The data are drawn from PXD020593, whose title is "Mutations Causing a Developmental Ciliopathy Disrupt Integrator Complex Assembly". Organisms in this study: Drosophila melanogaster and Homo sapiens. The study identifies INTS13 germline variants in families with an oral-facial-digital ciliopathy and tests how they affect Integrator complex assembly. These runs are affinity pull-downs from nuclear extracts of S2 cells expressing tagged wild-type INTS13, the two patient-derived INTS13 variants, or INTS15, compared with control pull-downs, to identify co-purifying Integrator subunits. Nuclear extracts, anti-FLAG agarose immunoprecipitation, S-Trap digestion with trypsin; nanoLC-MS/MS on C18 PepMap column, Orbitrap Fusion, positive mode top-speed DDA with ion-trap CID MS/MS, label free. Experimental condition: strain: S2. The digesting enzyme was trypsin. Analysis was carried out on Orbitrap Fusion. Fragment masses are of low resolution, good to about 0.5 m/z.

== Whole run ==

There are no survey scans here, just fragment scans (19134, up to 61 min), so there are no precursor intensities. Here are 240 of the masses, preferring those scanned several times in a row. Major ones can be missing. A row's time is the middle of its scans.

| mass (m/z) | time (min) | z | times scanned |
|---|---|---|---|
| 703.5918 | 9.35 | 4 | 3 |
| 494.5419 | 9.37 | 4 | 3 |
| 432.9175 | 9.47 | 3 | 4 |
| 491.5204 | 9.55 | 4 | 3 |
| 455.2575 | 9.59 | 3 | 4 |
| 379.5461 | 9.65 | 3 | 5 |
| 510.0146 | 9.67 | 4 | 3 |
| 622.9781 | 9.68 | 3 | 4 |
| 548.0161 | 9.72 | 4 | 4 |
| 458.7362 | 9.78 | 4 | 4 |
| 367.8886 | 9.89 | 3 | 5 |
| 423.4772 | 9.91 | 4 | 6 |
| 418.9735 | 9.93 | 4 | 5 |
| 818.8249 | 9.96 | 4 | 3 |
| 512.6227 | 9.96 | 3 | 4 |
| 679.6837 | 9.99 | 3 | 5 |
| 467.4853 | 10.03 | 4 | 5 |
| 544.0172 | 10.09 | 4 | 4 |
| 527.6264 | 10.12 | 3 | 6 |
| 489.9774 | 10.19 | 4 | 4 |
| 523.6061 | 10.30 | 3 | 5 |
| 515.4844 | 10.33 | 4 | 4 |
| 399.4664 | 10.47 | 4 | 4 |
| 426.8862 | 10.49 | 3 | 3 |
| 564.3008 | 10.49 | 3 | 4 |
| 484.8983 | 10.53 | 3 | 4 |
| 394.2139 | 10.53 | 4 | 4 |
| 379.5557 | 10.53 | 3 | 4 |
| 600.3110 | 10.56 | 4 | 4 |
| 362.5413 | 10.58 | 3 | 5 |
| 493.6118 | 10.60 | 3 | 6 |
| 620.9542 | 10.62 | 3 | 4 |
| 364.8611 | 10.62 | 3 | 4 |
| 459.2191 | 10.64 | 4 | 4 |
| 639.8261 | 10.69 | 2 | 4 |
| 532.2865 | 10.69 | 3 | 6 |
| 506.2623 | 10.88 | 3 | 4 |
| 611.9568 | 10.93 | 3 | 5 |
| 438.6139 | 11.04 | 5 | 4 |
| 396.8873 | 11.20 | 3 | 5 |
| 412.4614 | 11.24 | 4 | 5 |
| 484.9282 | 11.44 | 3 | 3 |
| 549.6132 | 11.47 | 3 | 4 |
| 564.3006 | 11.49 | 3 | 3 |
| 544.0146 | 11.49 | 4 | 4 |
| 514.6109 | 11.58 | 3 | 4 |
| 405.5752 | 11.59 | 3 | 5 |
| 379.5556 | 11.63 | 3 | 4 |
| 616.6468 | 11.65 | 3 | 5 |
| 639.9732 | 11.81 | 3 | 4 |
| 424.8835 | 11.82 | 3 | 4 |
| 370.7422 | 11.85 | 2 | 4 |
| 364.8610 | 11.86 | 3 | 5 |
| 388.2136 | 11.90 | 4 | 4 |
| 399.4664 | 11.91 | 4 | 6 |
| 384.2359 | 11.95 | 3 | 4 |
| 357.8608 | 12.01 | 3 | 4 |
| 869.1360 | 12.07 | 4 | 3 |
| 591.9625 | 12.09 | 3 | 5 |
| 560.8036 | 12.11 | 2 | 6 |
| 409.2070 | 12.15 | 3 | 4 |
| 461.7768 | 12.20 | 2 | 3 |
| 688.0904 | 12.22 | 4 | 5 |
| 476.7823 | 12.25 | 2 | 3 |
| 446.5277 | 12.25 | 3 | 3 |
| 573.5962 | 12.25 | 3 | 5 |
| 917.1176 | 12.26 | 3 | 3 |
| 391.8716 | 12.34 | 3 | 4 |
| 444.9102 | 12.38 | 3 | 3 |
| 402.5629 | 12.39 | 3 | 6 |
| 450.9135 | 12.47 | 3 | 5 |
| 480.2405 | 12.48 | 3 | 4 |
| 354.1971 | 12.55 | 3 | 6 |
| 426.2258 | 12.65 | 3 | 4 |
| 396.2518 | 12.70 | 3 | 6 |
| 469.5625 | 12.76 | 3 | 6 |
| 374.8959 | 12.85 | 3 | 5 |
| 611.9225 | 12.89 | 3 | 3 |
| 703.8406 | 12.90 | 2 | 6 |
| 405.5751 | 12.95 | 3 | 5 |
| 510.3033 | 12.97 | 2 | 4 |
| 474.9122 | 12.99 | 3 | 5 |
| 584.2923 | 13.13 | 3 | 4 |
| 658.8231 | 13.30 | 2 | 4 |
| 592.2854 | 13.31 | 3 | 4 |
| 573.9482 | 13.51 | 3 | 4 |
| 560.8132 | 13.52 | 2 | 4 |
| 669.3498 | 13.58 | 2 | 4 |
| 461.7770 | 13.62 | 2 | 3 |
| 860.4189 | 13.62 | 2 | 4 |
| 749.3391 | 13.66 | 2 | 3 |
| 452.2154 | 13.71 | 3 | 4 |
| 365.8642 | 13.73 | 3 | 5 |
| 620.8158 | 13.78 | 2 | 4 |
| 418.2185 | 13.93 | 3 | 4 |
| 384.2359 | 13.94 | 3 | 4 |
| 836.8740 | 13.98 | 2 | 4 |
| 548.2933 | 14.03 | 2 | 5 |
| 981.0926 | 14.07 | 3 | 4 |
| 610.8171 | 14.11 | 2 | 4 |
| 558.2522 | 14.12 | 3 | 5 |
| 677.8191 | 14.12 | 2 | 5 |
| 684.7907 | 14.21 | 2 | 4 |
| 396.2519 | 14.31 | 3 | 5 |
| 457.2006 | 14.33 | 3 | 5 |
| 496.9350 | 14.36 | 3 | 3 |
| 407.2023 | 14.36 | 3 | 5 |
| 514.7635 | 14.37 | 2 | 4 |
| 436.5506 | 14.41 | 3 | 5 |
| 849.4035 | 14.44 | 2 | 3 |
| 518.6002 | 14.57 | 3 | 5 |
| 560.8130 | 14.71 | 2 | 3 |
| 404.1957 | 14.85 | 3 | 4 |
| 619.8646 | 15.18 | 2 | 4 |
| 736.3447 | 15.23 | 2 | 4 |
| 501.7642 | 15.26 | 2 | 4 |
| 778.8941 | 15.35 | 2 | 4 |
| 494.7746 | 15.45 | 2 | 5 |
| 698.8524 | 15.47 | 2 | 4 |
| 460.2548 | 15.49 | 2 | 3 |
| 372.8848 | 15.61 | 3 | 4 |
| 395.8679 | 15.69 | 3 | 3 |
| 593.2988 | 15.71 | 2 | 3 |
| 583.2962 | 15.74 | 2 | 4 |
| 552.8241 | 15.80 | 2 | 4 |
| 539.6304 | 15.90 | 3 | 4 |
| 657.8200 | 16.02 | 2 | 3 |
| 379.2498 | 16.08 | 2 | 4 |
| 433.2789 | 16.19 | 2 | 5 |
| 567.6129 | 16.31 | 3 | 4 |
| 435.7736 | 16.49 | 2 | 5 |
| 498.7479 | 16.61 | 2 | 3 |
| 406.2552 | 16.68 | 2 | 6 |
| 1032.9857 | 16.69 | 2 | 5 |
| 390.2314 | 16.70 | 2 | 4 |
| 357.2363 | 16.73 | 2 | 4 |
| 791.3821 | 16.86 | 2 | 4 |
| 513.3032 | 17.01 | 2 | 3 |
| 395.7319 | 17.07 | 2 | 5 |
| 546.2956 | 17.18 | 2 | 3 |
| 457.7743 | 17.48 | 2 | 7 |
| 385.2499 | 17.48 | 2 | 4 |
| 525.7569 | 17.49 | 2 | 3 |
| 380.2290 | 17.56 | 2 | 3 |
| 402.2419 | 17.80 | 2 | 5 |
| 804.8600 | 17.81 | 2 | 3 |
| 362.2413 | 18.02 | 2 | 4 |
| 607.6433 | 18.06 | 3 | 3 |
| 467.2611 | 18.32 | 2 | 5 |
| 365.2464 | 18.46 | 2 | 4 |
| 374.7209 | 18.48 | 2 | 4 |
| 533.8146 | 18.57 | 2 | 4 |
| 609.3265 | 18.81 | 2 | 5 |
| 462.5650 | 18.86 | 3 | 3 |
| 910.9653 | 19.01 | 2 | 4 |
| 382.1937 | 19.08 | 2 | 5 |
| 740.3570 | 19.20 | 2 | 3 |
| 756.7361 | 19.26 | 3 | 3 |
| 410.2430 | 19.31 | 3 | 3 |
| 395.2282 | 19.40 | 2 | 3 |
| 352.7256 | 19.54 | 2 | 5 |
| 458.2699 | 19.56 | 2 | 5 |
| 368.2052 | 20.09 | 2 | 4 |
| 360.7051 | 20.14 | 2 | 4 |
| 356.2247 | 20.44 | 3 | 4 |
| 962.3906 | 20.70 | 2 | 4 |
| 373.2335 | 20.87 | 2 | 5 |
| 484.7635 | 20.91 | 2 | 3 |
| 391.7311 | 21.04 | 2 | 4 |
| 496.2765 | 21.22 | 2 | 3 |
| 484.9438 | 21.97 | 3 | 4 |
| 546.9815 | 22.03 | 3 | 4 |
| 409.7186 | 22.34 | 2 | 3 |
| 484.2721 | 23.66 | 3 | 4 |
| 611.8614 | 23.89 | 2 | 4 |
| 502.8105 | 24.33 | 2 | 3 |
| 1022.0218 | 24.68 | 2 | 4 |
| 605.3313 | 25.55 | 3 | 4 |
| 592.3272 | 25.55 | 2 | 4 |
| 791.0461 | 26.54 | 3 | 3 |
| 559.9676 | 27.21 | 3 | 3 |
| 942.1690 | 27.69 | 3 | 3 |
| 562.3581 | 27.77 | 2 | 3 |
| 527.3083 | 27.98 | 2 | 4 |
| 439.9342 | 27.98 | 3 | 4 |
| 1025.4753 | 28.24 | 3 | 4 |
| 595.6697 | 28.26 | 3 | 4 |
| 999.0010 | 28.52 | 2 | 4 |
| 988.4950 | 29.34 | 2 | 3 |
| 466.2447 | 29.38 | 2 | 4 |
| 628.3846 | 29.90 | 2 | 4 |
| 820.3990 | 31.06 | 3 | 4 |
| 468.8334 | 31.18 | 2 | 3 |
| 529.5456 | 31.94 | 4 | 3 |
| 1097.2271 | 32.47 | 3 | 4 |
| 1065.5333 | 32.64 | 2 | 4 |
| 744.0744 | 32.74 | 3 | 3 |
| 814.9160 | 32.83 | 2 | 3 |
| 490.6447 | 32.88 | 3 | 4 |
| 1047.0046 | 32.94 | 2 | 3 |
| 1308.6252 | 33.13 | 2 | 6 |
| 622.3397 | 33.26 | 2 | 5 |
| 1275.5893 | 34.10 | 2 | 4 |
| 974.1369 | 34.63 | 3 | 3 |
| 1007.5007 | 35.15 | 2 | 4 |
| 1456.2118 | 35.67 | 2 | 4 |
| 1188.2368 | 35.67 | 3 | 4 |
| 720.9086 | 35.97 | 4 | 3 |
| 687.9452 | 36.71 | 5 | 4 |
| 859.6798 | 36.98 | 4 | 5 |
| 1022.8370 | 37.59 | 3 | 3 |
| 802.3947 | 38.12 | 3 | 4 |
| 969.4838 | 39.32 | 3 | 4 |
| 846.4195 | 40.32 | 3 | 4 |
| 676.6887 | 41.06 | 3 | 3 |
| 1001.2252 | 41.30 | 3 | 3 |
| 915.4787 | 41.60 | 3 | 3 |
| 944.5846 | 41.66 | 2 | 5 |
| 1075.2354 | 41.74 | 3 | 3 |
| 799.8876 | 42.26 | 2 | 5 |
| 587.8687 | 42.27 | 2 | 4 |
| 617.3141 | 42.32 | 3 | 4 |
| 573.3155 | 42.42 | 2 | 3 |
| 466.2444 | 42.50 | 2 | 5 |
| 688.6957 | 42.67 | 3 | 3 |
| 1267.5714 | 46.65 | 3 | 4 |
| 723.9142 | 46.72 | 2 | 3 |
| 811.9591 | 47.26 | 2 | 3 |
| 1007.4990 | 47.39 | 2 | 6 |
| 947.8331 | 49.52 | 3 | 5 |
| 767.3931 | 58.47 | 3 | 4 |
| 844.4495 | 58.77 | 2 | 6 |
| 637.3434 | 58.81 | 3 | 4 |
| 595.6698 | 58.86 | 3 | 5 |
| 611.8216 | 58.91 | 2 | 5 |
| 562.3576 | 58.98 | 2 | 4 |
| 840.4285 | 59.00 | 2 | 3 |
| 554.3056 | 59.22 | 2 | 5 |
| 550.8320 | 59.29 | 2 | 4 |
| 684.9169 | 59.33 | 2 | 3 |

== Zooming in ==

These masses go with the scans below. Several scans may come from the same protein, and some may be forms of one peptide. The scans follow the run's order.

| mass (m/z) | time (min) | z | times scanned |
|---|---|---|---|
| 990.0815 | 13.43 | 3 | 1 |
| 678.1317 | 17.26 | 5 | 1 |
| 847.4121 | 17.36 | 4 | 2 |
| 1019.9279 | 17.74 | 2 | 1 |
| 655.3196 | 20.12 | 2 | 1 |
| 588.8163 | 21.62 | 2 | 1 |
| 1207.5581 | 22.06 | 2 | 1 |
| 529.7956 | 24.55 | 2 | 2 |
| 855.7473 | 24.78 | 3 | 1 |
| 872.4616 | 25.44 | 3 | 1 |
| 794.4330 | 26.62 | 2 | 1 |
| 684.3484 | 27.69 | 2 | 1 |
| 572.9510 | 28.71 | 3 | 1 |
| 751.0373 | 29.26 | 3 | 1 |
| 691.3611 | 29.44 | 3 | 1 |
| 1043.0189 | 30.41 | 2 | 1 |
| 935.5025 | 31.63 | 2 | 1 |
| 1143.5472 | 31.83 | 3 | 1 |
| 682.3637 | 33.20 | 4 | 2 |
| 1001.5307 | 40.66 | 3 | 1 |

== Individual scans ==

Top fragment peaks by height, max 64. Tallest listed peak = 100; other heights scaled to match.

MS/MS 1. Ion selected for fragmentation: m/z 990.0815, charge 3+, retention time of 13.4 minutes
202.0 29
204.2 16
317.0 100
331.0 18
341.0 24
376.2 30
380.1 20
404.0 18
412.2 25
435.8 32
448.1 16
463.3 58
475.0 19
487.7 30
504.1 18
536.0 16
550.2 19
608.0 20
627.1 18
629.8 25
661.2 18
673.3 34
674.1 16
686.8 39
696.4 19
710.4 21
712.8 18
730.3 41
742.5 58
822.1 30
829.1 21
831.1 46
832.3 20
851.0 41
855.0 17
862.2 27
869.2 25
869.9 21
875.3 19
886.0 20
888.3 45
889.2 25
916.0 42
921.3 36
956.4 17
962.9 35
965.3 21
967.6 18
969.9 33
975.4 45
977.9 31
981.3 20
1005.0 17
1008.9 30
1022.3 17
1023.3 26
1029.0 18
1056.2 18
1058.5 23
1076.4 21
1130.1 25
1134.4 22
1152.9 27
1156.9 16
Possible sequences: {"SNDISSSSSSSSSGSSSSC(+57.02)NTSGTGPISGGSR": 0.90}
Fragment annotation:
b3	317.0
y11	975.4
y10	888.3
y8	730.3
y7	673.3
y4	376.2
y22^2	1008.9
b2	202.0
y10 13C	889.2
y12-H2O	1058.5
y21^2	965.3
y12	1076.4
b11-NH3	1022.3

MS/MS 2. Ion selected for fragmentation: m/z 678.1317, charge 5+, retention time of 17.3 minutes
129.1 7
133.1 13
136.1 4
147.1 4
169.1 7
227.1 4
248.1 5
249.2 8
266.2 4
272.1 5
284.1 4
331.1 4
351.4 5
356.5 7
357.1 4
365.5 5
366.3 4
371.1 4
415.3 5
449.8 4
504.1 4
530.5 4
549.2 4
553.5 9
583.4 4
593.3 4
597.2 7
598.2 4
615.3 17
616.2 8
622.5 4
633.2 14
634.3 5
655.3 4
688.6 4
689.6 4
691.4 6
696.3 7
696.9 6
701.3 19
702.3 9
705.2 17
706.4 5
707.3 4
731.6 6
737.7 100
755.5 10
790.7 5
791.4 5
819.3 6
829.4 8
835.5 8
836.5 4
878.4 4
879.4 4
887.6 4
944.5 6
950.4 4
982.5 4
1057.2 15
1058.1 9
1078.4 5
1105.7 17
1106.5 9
Possible sequences: {"QC(+57.02)VSASPVSTC(+57.02)PPELMNHPEAQHKPGTVVTK": 0.90}
Fragment annotation:
y20^3	737.7
y7	701.3
y19^3	705.2
y20^2	1105.7
b6-H2O	615.3
y19^2	1057.2
b6	633.2
y7 13C	702.3
y2	248.1
b6 13C	634.3
b2-NH3	272.1
y1	147.1
b3-NH3	371.1
y16^2	887.6

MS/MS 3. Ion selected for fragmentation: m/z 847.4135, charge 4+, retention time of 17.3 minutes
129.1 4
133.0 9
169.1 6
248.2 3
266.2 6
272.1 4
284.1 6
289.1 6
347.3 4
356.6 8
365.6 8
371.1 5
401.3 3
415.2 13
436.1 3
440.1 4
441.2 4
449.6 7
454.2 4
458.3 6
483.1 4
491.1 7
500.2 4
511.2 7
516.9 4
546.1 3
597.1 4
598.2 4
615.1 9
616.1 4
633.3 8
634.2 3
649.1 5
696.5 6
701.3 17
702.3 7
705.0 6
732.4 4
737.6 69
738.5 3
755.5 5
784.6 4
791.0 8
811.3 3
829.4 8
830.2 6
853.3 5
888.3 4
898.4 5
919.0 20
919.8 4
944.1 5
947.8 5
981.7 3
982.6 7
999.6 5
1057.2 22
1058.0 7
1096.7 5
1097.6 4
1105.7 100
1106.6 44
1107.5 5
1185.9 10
Same neutral mass as scan 2, in a different charge state and at about the same time. Shared peaks include that scan's b6, y2, y7, y19^2, y20^2 and y20^3.
Possible sequences: {"QC(+57.02)VSASPVSTC(+57.02)PPELMNHPEAQHKPGTVVTK": 0.99}
Fragment annotation:
y20^2	1105.7
y20^3	737.6
y19^2	1057.2
y25^3	919.0
y7	701.3
y8^2 or b8^2	415.2
y21^2	1185.9
b6-H2O	615.1
b7^2	365.6
b6	633.3
b2	289.1
y17^2	944.1
b3-NH3	371.1
b9-H2O	898.4
b6-H2O 13C	616.1
y1-H2O	129.1
b2-NH3	272.1
y3	347.3
b6 13C	634.2
b5	546.1
y2	248.2

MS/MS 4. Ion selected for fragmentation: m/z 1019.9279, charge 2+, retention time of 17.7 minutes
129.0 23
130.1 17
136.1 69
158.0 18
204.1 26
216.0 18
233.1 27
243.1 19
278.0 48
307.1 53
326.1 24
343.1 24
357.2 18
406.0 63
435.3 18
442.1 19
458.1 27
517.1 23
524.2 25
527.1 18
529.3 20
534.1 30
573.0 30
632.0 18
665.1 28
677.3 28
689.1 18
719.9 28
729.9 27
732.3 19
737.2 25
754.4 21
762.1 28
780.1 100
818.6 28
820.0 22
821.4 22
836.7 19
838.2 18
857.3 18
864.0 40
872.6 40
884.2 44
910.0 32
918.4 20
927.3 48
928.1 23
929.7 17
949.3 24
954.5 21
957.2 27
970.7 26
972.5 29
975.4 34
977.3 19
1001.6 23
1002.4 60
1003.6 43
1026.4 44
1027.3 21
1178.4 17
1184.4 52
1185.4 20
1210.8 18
Possible sequences: {"YNQSC(+57.02)TTGTVFDETQC(+57.02)K": 0.99}
Fragment annotation:
y6	780.1
b3	406.0
y2	307.1
y10	1184.4
y7	927.3
b2	278.0
y8	1026.4
y5	665.1
b6-NH3	737.2
y1-H2O	129.0
y7 13C	928.1
y8 13C	1027.3
y10 13C	1185.4
b7-NH3	838.2

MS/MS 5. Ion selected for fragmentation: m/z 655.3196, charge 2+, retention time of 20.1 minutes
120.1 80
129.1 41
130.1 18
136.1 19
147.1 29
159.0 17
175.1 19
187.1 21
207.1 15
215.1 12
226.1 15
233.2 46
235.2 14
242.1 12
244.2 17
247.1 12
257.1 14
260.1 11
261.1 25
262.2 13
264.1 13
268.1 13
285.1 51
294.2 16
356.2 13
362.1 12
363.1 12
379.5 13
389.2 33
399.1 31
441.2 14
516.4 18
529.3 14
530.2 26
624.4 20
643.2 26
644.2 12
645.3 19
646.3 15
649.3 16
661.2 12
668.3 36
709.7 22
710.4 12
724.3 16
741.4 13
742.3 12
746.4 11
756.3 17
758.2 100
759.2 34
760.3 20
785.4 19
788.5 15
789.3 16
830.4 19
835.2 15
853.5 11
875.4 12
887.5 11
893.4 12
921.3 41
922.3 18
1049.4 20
Possible sequences: {"FLQYPFDSHR": 0.99}
Fragment annotation:
y6	758.2
a2	233.2
y7	921.3
y6 13C	759.2
b3	389.2
y3	399.1
y5-H2O	643.2
b2	261.1
y8	1049.4
y1	175.1
imm Y	136.1
y7 13C	922.3
b5	649.3
y2-H2O	294.2
y5	661.2
b7-H2O	893.4

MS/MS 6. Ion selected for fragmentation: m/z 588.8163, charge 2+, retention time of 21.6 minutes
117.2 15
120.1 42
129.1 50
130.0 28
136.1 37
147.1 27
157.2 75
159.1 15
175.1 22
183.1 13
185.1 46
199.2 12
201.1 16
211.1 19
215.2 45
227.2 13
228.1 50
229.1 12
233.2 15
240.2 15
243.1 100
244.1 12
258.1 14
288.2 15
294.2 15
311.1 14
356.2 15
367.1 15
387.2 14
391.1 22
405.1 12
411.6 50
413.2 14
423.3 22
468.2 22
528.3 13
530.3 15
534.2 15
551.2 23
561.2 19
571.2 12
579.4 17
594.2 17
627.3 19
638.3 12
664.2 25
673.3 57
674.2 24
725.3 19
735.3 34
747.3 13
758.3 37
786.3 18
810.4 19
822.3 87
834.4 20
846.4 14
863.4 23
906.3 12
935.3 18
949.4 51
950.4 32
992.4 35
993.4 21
Possible sequences: {"ALEQAIQEFK": 0.99}
Fragment annotation:
a2	157.2
y1-H2O	129.1
b2	185.1
imm F	120.1
y8	992.4
y6	735.3
y1	147.1
y5	664.2
y4	551.2
y7	863.4
y3 or y7-H2O^2	423.3
y8 13C	993.4
y4-NH3	534.2
y2	294.2
y7-NH3	846.4
y3-H2O	405.1

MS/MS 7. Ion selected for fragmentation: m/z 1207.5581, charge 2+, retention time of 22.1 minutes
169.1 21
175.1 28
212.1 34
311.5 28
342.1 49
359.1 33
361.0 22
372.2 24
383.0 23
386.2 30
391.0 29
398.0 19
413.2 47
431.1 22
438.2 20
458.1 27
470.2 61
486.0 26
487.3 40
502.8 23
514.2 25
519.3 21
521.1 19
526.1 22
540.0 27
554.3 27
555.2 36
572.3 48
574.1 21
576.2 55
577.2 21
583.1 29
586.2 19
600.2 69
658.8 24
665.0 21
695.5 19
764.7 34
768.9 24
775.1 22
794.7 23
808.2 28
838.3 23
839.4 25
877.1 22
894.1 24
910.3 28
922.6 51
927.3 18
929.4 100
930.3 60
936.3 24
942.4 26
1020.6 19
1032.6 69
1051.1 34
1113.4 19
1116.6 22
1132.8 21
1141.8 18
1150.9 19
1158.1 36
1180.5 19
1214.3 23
Possible sequences: {"NPFAGLVDGGGSGAGNNPQQGTENR": 0.90}
Fragment annotation:
y8	929.4
b6	600.2
b5-NH3	470.2
y8 13C	930.3
y5	576.2
b3-NH3	342.1
a6	572.3
b4-NH3	413.2
b5	487.3
b2	212.1
b3	359.1
y1	175.1
b10-H2O	910.3
y4	519.3
y5 13C	577.2

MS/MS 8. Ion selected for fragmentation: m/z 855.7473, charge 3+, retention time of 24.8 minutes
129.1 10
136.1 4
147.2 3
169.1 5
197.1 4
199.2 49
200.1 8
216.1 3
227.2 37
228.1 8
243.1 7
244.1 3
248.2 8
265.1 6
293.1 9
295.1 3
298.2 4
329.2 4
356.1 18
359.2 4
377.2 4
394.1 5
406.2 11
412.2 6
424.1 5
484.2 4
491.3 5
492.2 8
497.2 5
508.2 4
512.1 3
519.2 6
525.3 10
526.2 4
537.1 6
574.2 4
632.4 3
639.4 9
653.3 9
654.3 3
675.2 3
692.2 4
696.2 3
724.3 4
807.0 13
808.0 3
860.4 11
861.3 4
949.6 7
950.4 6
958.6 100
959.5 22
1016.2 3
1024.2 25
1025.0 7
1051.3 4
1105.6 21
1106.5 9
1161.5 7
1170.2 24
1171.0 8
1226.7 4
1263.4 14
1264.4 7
Possible sequences: {"ILEYMPVTNLKPDTEEAEDETK": 0.99}
Fragment annotation:
y17^2	958.6
a2	199.2
b2	227.2
y18^2	1024.2
y20^2	1170.2
y19^2	1105.6
b3	356.1
y11	1263.4
y15^2	860.4
y1-H2O	129.1
y17^3	639.4
y4	492.2
y2	248.2
y11 13C	1264.4
b4	519.2
a4	491.3
y21^2	1226.7
imm Y	136.1
y3-H2O	359.2
y3	377.2
y9	1051.3
y1	147.2
y12^2	696.2

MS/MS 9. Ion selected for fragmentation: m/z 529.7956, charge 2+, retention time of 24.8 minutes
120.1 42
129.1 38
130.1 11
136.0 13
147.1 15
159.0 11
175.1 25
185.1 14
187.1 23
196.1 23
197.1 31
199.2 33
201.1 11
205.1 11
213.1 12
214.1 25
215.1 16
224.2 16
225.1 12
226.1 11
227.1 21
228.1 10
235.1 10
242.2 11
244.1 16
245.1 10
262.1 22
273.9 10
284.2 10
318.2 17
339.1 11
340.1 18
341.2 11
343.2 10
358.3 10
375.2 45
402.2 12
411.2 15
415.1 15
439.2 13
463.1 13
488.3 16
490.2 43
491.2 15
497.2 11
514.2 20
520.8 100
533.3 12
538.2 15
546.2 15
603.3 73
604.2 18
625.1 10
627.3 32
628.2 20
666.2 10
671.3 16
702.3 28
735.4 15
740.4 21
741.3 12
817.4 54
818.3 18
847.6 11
Possible sequences: {"QLDVLDLSR": 0.99}
Fragment annotation:
precursor-H2O^2	520.8
y5	603.3
y7	817.4
y3	375.2
y4	490.2
y6	702.3
y1	175.1
a2	214.1
y2	262.1
b3-NH3	340.1
y7 13C	818.3
y5 13C	604.2
y2-H2O	244.1
b2-H2O	224.2
y4 13C	491.2
b4-NH3	439.2
b3-H2O	339.1
b2	242.2

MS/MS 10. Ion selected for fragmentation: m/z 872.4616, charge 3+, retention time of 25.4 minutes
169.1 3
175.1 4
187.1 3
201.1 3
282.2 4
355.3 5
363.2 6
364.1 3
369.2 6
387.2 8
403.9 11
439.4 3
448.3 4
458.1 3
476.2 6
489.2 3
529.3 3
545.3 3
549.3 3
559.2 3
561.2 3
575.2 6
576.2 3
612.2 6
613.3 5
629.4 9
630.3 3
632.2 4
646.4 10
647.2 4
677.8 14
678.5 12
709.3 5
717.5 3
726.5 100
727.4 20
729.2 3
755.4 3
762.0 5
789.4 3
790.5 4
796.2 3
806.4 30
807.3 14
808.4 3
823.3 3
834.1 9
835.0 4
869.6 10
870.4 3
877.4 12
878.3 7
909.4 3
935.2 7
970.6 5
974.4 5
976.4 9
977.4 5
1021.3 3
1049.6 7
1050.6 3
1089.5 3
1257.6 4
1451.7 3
Possible sequences: {"VSISMGTAMASGAPPPAIVAPPPKPDR": 0.99}
Fragment annotation:
y14^2	726.5
y7	806.4
y13^2	677.8
y7 13C	807.3
y8	877.4
y7^2	403.9
y18^2	869.6
y9	976.4
y17^2	834.1
y12^2	629.4
y19^2	935.2
y22^2	1049.6
y5	612.2
b6	575.2
y6	709.3
y20^2	970.6
y9 13C	977.4
y6^2	355.3
y15^2	762.0
y1	175.1
y16^2	790.5
y12	1257.6
b3-H2O	282.2
b2	187.1
y10	1089.5
b8-H2O	729.2
y10^2	545.3
b2-H2O	169.1
y7-NH3	789.4
b6 13C	576.2
y14	1451.7

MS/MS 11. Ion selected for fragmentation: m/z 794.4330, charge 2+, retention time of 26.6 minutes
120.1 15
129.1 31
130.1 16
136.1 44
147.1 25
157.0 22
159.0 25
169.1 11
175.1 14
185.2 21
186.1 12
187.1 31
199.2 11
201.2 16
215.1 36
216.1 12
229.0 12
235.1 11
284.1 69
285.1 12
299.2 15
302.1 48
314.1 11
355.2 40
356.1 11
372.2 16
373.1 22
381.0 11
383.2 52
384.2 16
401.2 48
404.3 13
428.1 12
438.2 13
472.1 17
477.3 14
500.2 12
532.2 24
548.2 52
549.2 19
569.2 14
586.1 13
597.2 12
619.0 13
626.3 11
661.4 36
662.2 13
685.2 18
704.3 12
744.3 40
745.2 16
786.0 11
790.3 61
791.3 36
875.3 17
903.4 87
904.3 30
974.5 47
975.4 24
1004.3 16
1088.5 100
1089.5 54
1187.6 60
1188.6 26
Possible sequences: {"VDSVVNAIEIGSSGIK": 0.99}
Fragment annotation:
y11	1088.5
y9	903.4
b3-H2O	284.1
y8	790.3
y12	1187.6
y11 13C	1089.5
b4-H2O	383.2
y6	548.2
b4	401.2
b3	302.1
y10	974.5
y8 13C	791.3
y7	661.4
b2	215.1
y1-H2O	129.1
a2	187.1
y9 13C	904.3
y12 13C	1188.6
y1	147.1
y10 13C	975.4
a4	373.1
y6 13C	549.2
b7	685.2
a5	472.1
b4-H2O 13C	384.2
y3-H2O	299.2
y7 13C	662.2
y4	404.3
b6-NH3	597.2
b5	500.2

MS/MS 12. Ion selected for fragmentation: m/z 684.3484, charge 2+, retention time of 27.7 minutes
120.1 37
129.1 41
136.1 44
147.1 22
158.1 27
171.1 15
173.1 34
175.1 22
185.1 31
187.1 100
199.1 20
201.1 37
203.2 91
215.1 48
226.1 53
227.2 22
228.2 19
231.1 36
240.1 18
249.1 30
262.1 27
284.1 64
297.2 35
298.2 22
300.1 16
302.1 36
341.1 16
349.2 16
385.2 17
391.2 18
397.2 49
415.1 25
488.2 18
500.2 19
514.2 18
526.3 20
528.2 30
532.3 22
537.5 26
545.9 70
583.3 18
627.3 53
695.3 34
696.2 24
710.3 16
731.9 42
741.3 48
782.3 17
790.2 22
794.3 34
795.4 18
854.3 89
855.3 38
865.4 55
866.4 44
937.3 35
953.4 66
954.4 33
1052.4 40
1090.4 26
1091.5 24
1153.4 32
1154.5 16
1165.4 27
Possible sequences: {"DVSLVINYDMAK": 0.99}
Fragment annotation:
a2	187.1
y7	854.3
y8	953.4
b3-H2O	284.1
b6 or y5	627.3
b4-H2O	397.2
y6	741.3
b2	215.1
imm Y	136.1
y1-H2O	129.1
y7 13C	855.3
b3	302.1
y8 13C	954.4
y10	1153.4
b4	415.1
y1	147.1
b5	514.2
y3	349.2
y10 13C	1154.5

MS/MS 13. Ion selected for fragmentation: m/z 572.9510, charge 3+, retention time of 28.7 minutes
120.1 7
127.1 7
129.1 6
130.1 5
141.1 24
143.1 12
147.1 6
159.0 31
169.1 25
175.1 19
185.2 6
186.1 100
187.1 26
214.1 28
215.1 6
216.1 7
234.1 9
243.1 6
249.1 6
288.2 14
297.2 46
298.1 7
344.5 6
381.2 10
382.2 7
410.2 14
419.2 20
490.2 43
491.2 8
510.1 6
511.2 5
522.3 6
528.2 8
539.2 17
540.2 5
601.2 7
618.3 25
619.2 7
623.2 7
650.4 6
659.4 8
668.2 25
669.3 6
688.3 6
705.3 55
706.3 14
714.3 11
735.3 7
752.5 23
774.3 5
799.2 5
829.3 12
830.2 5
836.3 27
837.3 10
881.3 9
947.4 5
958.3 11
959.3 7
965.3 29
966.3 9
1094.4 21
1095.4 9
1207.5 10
Possible sequences: {"NVPAQLEEMSQAMIR": 0.99}
Fragment annotation:
a2	186.1
y6	705.3
y4	490.2
y8	965.3
b2	214.1
y7	836.3
y5	618.3
y11^2	668.2
y13^2 or b7	752.5
y9	1094.4
y3	419.2
y1	175.1
y6 13C	706.3
y2	288.2
y10	1207.5
y7 13C	837.3
b8	881.3
y8 13C	966.3
y9 13C	1095.4
y11-H2O^2	659.4
y4 13C	491.2
y5-NH3	601.2
b6	623.2
y5 13C	619.2
b7-NH3	735.3
y6-NH3	688.3
b5	510.1
y8-H2O	947.4

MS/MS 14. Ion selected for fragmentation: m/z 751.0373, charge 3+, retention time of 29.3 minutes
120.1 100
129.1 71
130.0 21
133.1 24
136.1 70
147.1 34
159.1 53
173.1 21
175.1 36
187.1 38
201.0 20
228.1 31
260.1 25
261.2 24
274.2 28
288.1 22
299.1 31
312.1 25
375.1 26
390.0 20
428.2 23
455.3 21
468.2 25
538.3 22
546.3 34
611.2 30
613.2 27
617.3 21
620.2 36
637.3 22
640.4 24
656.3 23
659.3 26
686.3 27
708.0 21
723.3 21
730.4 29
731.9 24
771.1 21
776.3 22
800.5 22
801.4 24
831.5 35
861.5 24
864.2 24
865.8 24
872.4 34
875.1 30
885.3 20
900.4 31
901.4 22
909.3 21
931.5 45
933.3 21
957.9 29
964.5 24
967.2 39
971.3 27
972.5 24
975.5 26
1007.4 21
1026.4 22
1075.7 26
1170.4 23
Possible sequences: {"TGC(+57.02)AISFVTKDDSALFYDLK": 0.99}
Fragment annotation:
imm F	120.1
y1-H2O	129.1
imm Y	136.1
b2	159.1
y16^2	931.5
y17^2	967.2
y14^2	831.5
y1	147.1
y15^2	875.1
y3	375.1
y19^2	1075.7
y2	260.1
y4	538.3
b4	390.0

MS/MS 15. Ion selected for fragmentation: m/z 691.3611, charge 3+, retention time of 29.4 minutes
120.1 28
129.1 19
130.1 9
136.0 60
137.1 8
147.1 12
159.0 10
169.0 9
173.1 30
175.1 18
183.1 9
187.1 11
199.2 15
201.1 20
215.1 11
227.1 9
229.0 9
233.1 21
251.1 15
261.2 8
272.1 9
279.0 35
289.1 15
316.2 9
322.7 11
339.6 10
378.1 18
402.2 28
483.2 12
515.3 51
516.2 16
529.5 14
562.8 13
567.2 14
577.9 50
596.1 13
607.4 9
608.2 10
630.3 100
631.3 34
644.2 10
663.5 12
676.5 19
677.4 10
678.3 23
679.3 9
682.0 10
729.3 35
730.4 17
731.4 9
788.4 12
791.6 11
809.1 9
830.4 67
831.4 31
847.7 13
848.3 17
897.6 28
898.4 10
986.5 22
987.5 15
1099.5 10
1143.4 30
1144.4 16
Possible sequences: {"YDVLTEHDLGVTVDLINR": 0.99}
Fragment annotation:
y5	630.3
y7	830.4
imm Y	136.0
y4	515.3
b2	279.0
y6	729.3
y5 13C	631.3
y7 13C	831.4
b10	1143.4
y3	402.2
y16^2	897.6
y9	986.5
y12^2	676.5
b3	378.1
y1	175.1
y15^2	848.3
y6 13C	730.4
b10 13C	1144.4
y4 13C	516.2
a2	251.1
y9 13C	987.5
y2	289.1
b12-H2O^2	663.5
y14^2	791.6
y10	1099.5

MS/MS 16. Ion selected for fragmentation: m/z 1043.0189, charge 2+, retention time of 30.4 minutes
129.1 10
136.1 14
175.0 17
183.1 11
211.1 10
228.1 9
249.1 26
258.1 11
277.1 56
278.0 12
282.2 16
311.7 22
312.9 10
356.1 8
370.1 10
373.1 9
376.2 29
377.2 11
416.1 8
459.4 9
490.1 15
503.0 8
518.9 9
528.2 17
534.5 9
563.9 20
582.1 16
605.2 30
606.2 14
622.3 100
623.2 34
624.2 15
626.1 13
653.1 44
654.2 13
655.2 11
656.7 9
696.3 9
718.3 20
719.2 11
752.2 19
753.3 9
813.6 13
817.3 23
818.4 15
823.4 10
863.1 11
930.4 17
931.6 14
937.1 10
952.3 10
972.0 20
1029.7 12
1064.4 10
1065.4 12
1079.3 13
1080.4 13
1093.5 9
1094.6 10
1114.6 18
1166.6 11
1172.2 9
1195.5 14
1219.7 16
Possible sequences: {"YLVLNQC(+57.02)TYIVLDEADR": 0.99}
Fragment annotation:
b2	277.1
y5	605.2
b3	376.2
a2	249.1
y7	817.3
y6	718.3
y8	930.4
y1	175.0
y7 13C	818.4
y4	490.1
y5 13C	606.2
y6 13C	719.2
y9	1093.5

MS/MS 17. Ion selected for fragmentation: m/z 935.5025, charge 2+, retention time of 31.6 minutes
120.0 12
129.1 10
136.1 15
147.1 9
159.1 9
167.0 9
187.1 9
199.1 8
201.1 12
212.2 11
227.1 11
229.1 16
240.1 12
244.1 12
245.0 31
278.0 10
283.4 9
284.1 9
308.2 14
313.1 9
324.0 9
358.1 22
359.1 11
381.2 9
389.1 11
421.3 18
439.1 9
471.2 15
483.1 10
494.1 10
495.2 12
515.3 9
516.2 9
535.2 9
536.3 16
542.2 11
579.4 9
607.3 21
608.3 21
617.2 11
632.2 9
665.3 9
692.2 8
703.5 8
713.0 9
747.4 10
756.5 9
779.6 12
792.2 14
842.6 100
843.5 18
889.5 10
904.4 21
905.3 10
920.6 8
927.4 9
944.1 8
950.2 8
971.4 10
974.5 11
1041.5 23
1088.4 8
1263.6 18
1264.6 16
Possible sequences: {"DAPPLLPTDTALGIGAGYK": 0.99}
Fragment annotation:
y17^2	842.6
y6	608.3
b6	607.3
y13	1263.6
y4-NH3	421.3
y13 13C	1264.6
imm Y	136.1
y5	495.2
y1-H2O	129.1
b5	494.1
a2	159.1
y1	147.1
b2	187.1
a6	579.4
y7	665.3
b4	381.2
b3	284.1
b9	920.6

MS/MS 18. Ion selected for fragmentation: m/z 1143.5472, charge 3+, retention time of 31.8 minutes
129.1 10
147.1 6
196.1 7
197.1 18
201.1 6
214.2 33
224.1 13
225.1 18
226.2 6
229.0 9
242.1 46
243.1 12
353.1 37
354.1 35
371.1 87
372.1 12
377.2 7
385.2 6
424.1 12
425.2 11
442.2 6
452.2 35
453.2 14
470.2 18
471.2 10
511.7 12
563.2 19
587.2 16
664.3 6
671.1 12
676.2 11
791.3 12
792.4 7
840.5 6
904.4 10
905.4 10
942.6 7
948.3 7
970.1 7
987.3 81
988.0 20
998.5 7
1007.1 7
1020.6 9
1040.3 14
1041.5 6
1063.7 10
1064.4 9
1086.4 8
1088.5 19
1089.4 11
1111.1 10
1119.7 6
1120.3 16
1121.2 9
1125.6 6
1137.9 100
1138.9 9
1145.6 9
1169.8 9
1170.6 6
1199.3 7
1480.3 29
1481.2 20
Possible sequences: {"QLEVPGEEEEIVEEVREEEQMQIIGETEK": 0.90}
Fragment annotation:
precursor-H2O^3	1137.9
b3	371.1
y25^3	987.3
b2	242.1
b3-H2O	353.1
b4-H2O	452.2
a2	214.2
y25^2	1480.3
y18^2	1088.5
y5	563.2
b4	470.2
b2-NH3	225.1
b2-H2O	224.1
b3 13C	372.1
y6	676.2
y1-H2O	129.1
y3	377.2
y1	147.1

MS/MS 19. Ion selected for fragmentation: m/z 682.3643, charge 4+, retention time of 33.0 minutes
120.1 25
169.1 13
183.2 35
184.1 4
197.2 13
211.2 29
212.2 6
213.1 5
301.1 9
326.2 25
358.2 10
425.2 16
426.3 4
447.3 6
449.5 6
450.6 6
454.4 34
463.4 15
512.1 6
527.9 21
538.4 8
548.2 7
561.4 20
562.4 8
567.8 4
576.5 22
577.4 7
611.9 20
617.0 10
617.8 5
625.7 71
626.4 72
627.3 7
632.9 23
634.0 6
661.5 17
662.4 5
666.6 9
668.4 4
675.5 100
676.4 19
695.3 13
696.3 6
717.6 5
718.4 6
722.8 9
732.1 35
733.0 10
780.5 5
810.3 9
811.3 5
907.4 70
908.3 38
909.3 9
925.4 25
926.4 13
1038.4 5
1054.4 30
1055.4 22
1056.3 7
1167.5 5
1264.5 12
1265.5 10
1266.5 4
Possible sequences: {"HYSKPNVVPVEVLPIFPDFTNWK": 0.99}
Fragment annotation:
b12^2	675.5
b11^2	625.7
y7	907.4
y7 13C	908.3
b13^2	732.1
y7^2	454.4
y8	1054.4
imm F	120.1
b8	925.4
y10^2	632.9
y8 13C	1055.4
y8^2	527.9
b10^2	561.4
b8^2	463.4
b8 13C	926.4
y5	695.3
y10	1264.5
b11-H2O^2	617.0
y10 13C	1265.5
b13-H2O^2	722.8
b12-H2O^2	666.6
y6	810.3
b2	301.1
y4	548.2
y5 13C	696.3
y3	447.3
y9	1167.5
y6 13C	811.3

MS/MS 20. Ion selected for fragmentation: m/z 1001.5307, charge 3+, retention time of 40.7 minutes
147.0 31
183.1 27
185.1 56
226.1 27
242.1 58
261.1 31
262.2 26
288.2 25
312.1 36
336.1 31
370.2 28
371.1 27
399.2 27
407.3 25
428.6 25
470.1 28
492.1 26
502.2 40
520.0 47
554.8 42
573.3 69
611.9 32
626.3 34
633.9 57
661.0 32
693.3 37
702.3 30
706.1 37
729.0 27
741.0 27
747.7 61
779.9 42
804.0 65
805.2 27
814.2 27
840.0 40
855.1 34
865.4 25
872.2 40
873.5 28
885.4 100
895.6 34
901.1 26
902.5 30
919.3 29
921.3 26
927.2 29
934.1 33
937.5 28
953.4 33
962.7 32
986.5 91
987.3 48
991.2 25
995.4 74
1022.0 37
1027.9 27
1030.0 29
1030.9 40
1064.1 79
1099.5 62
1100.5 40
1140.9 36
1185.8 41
Possible sequences: {"LAGYDLTADC(+57.02)PKDIQEIITALQAIELK": 0.99}
Fragment annotation:
y8	885.4
y9	986.5
precursor-H2O^3	995.4
y5	573.3
y10 or y19^2	1099.5
b3	242.1
b2	185.1
y9 13C	987.3
b5	520.0
y21^2	1185.8
y4	502.2
y1	147.0
b13-NH3^2 or b13-H2O^2	702.3
b8	805.2
y24^3	921.3

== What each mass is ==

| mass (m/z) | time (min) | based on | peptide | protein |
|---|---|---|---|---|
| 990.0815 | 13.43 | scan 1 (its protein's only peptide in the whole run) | SNDISSSSSSSSSGSSSSC(+57.02)NTSGTGPISGGSR | red (rests on one peptide) |
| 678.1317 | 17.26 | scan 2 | QC(+57.02)VSASPVSTC(+57.02)PPELMNHPEAQHKPGTVVTK | Probable ATP-dependent RNA helicase DDX23 (Q9VJ74) |
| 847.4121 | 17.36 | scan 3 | QC(+57.02)VSASPVSTC(+57.02)PPELMNHPEAQHKPGTVVTK | Probable ATP-dependent RNA helicase DDX23 (Q9VJ74) |
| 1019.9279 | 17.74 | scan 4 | YNQSC(+57.02)TTGTVFDETQC(+57.02)K | Pvf1 |
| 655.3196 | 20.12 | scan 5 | FLQYPFDSHR | atms |
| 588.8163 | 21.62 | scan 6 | ALEQAIQEFK | DMAP1 |
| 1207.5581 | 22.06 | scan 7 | NPFAGLVDGGGSGAGNNPQQGTENR | Ubqn |
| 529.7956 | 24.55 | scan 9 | QLDVLDLSR | GM01152p (Q9W3T9) |
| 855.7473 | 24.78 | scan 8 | ILEYMPVTNLKPDTEEAEDETK | Probable ATP-dependent RNA helicase DDX23 (Q9VJ74) |
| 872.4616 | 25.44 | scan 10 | VSISMGTAMASGAPPPAIVAPPPKPDR | Probable ATP-dependent RNA helicase DDX23 (Q9VJ74) |
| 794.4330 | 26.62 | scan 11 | VDSVVNAIEIGSSGIK | DMAP1 |
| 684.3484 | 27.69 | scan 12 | DVSLVINYDMAK | Probable ATP-dependent RNA helicase DDX23 (Q9VJ74) |
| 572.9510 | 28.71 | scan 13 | NVPAQLEEMSQAMIR | atms |
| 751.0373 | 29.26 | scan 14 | TGC(+57.02)AISFVTKDDSALFYDLK | Probable ATP-dependent RNA helicase DDX23 (Q9VJ74) |
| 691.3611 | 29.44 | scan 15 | YDVLTEHDLGVTVDLINR | atms |
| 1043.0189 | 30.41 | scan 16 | YLVLNQC(+57.02)TYIVLDEADR | Probable ATP-dependent RNA helicase DDX23 (Q9VJ74) |
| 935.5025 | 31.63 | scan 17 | DAPPLLPTDTALGIGAGYK | DMAP1 |
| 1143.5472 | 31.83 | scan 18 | QLEVPGEEEEIVEEVREEEQMQIIGETEK | atms |
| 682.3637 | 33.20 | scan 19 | HYSKPNVVPVEVLPIFPDFTNWK | atms |
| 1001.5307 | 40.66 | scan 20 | LAGYDLTADC(+57.02)PKDIQEIITALQAIELK | Paip1 |

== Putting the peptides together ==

- Scans 2, 3, 8, 10, 12, 14 and 16: 6 peptides of Probable ATP-dependent RNA helicase DDX23 (Dmel\CG10333, Q9VJ74). These scans cover residues 188-214, 540-556, 569-590, 734-745 and 763-813 of its 822 residues.
- Scans 5, 13, 15, 18 and 19: 5 peptides of RNA polymerase II-associated factor 1 homolog (atms, Q9VN55). These scans cover residues 47-56, 71-88, 193-215, 233-247 and 368-396 of its 538 residues.
- Scans 6, 11 and 17: 3 peptides of DNA methyltransferase 1-associated protein 1 (DMAP1, Q7K3D8). These scans cover residues 59-77, 306-321 and 350-359 of its 433 residues.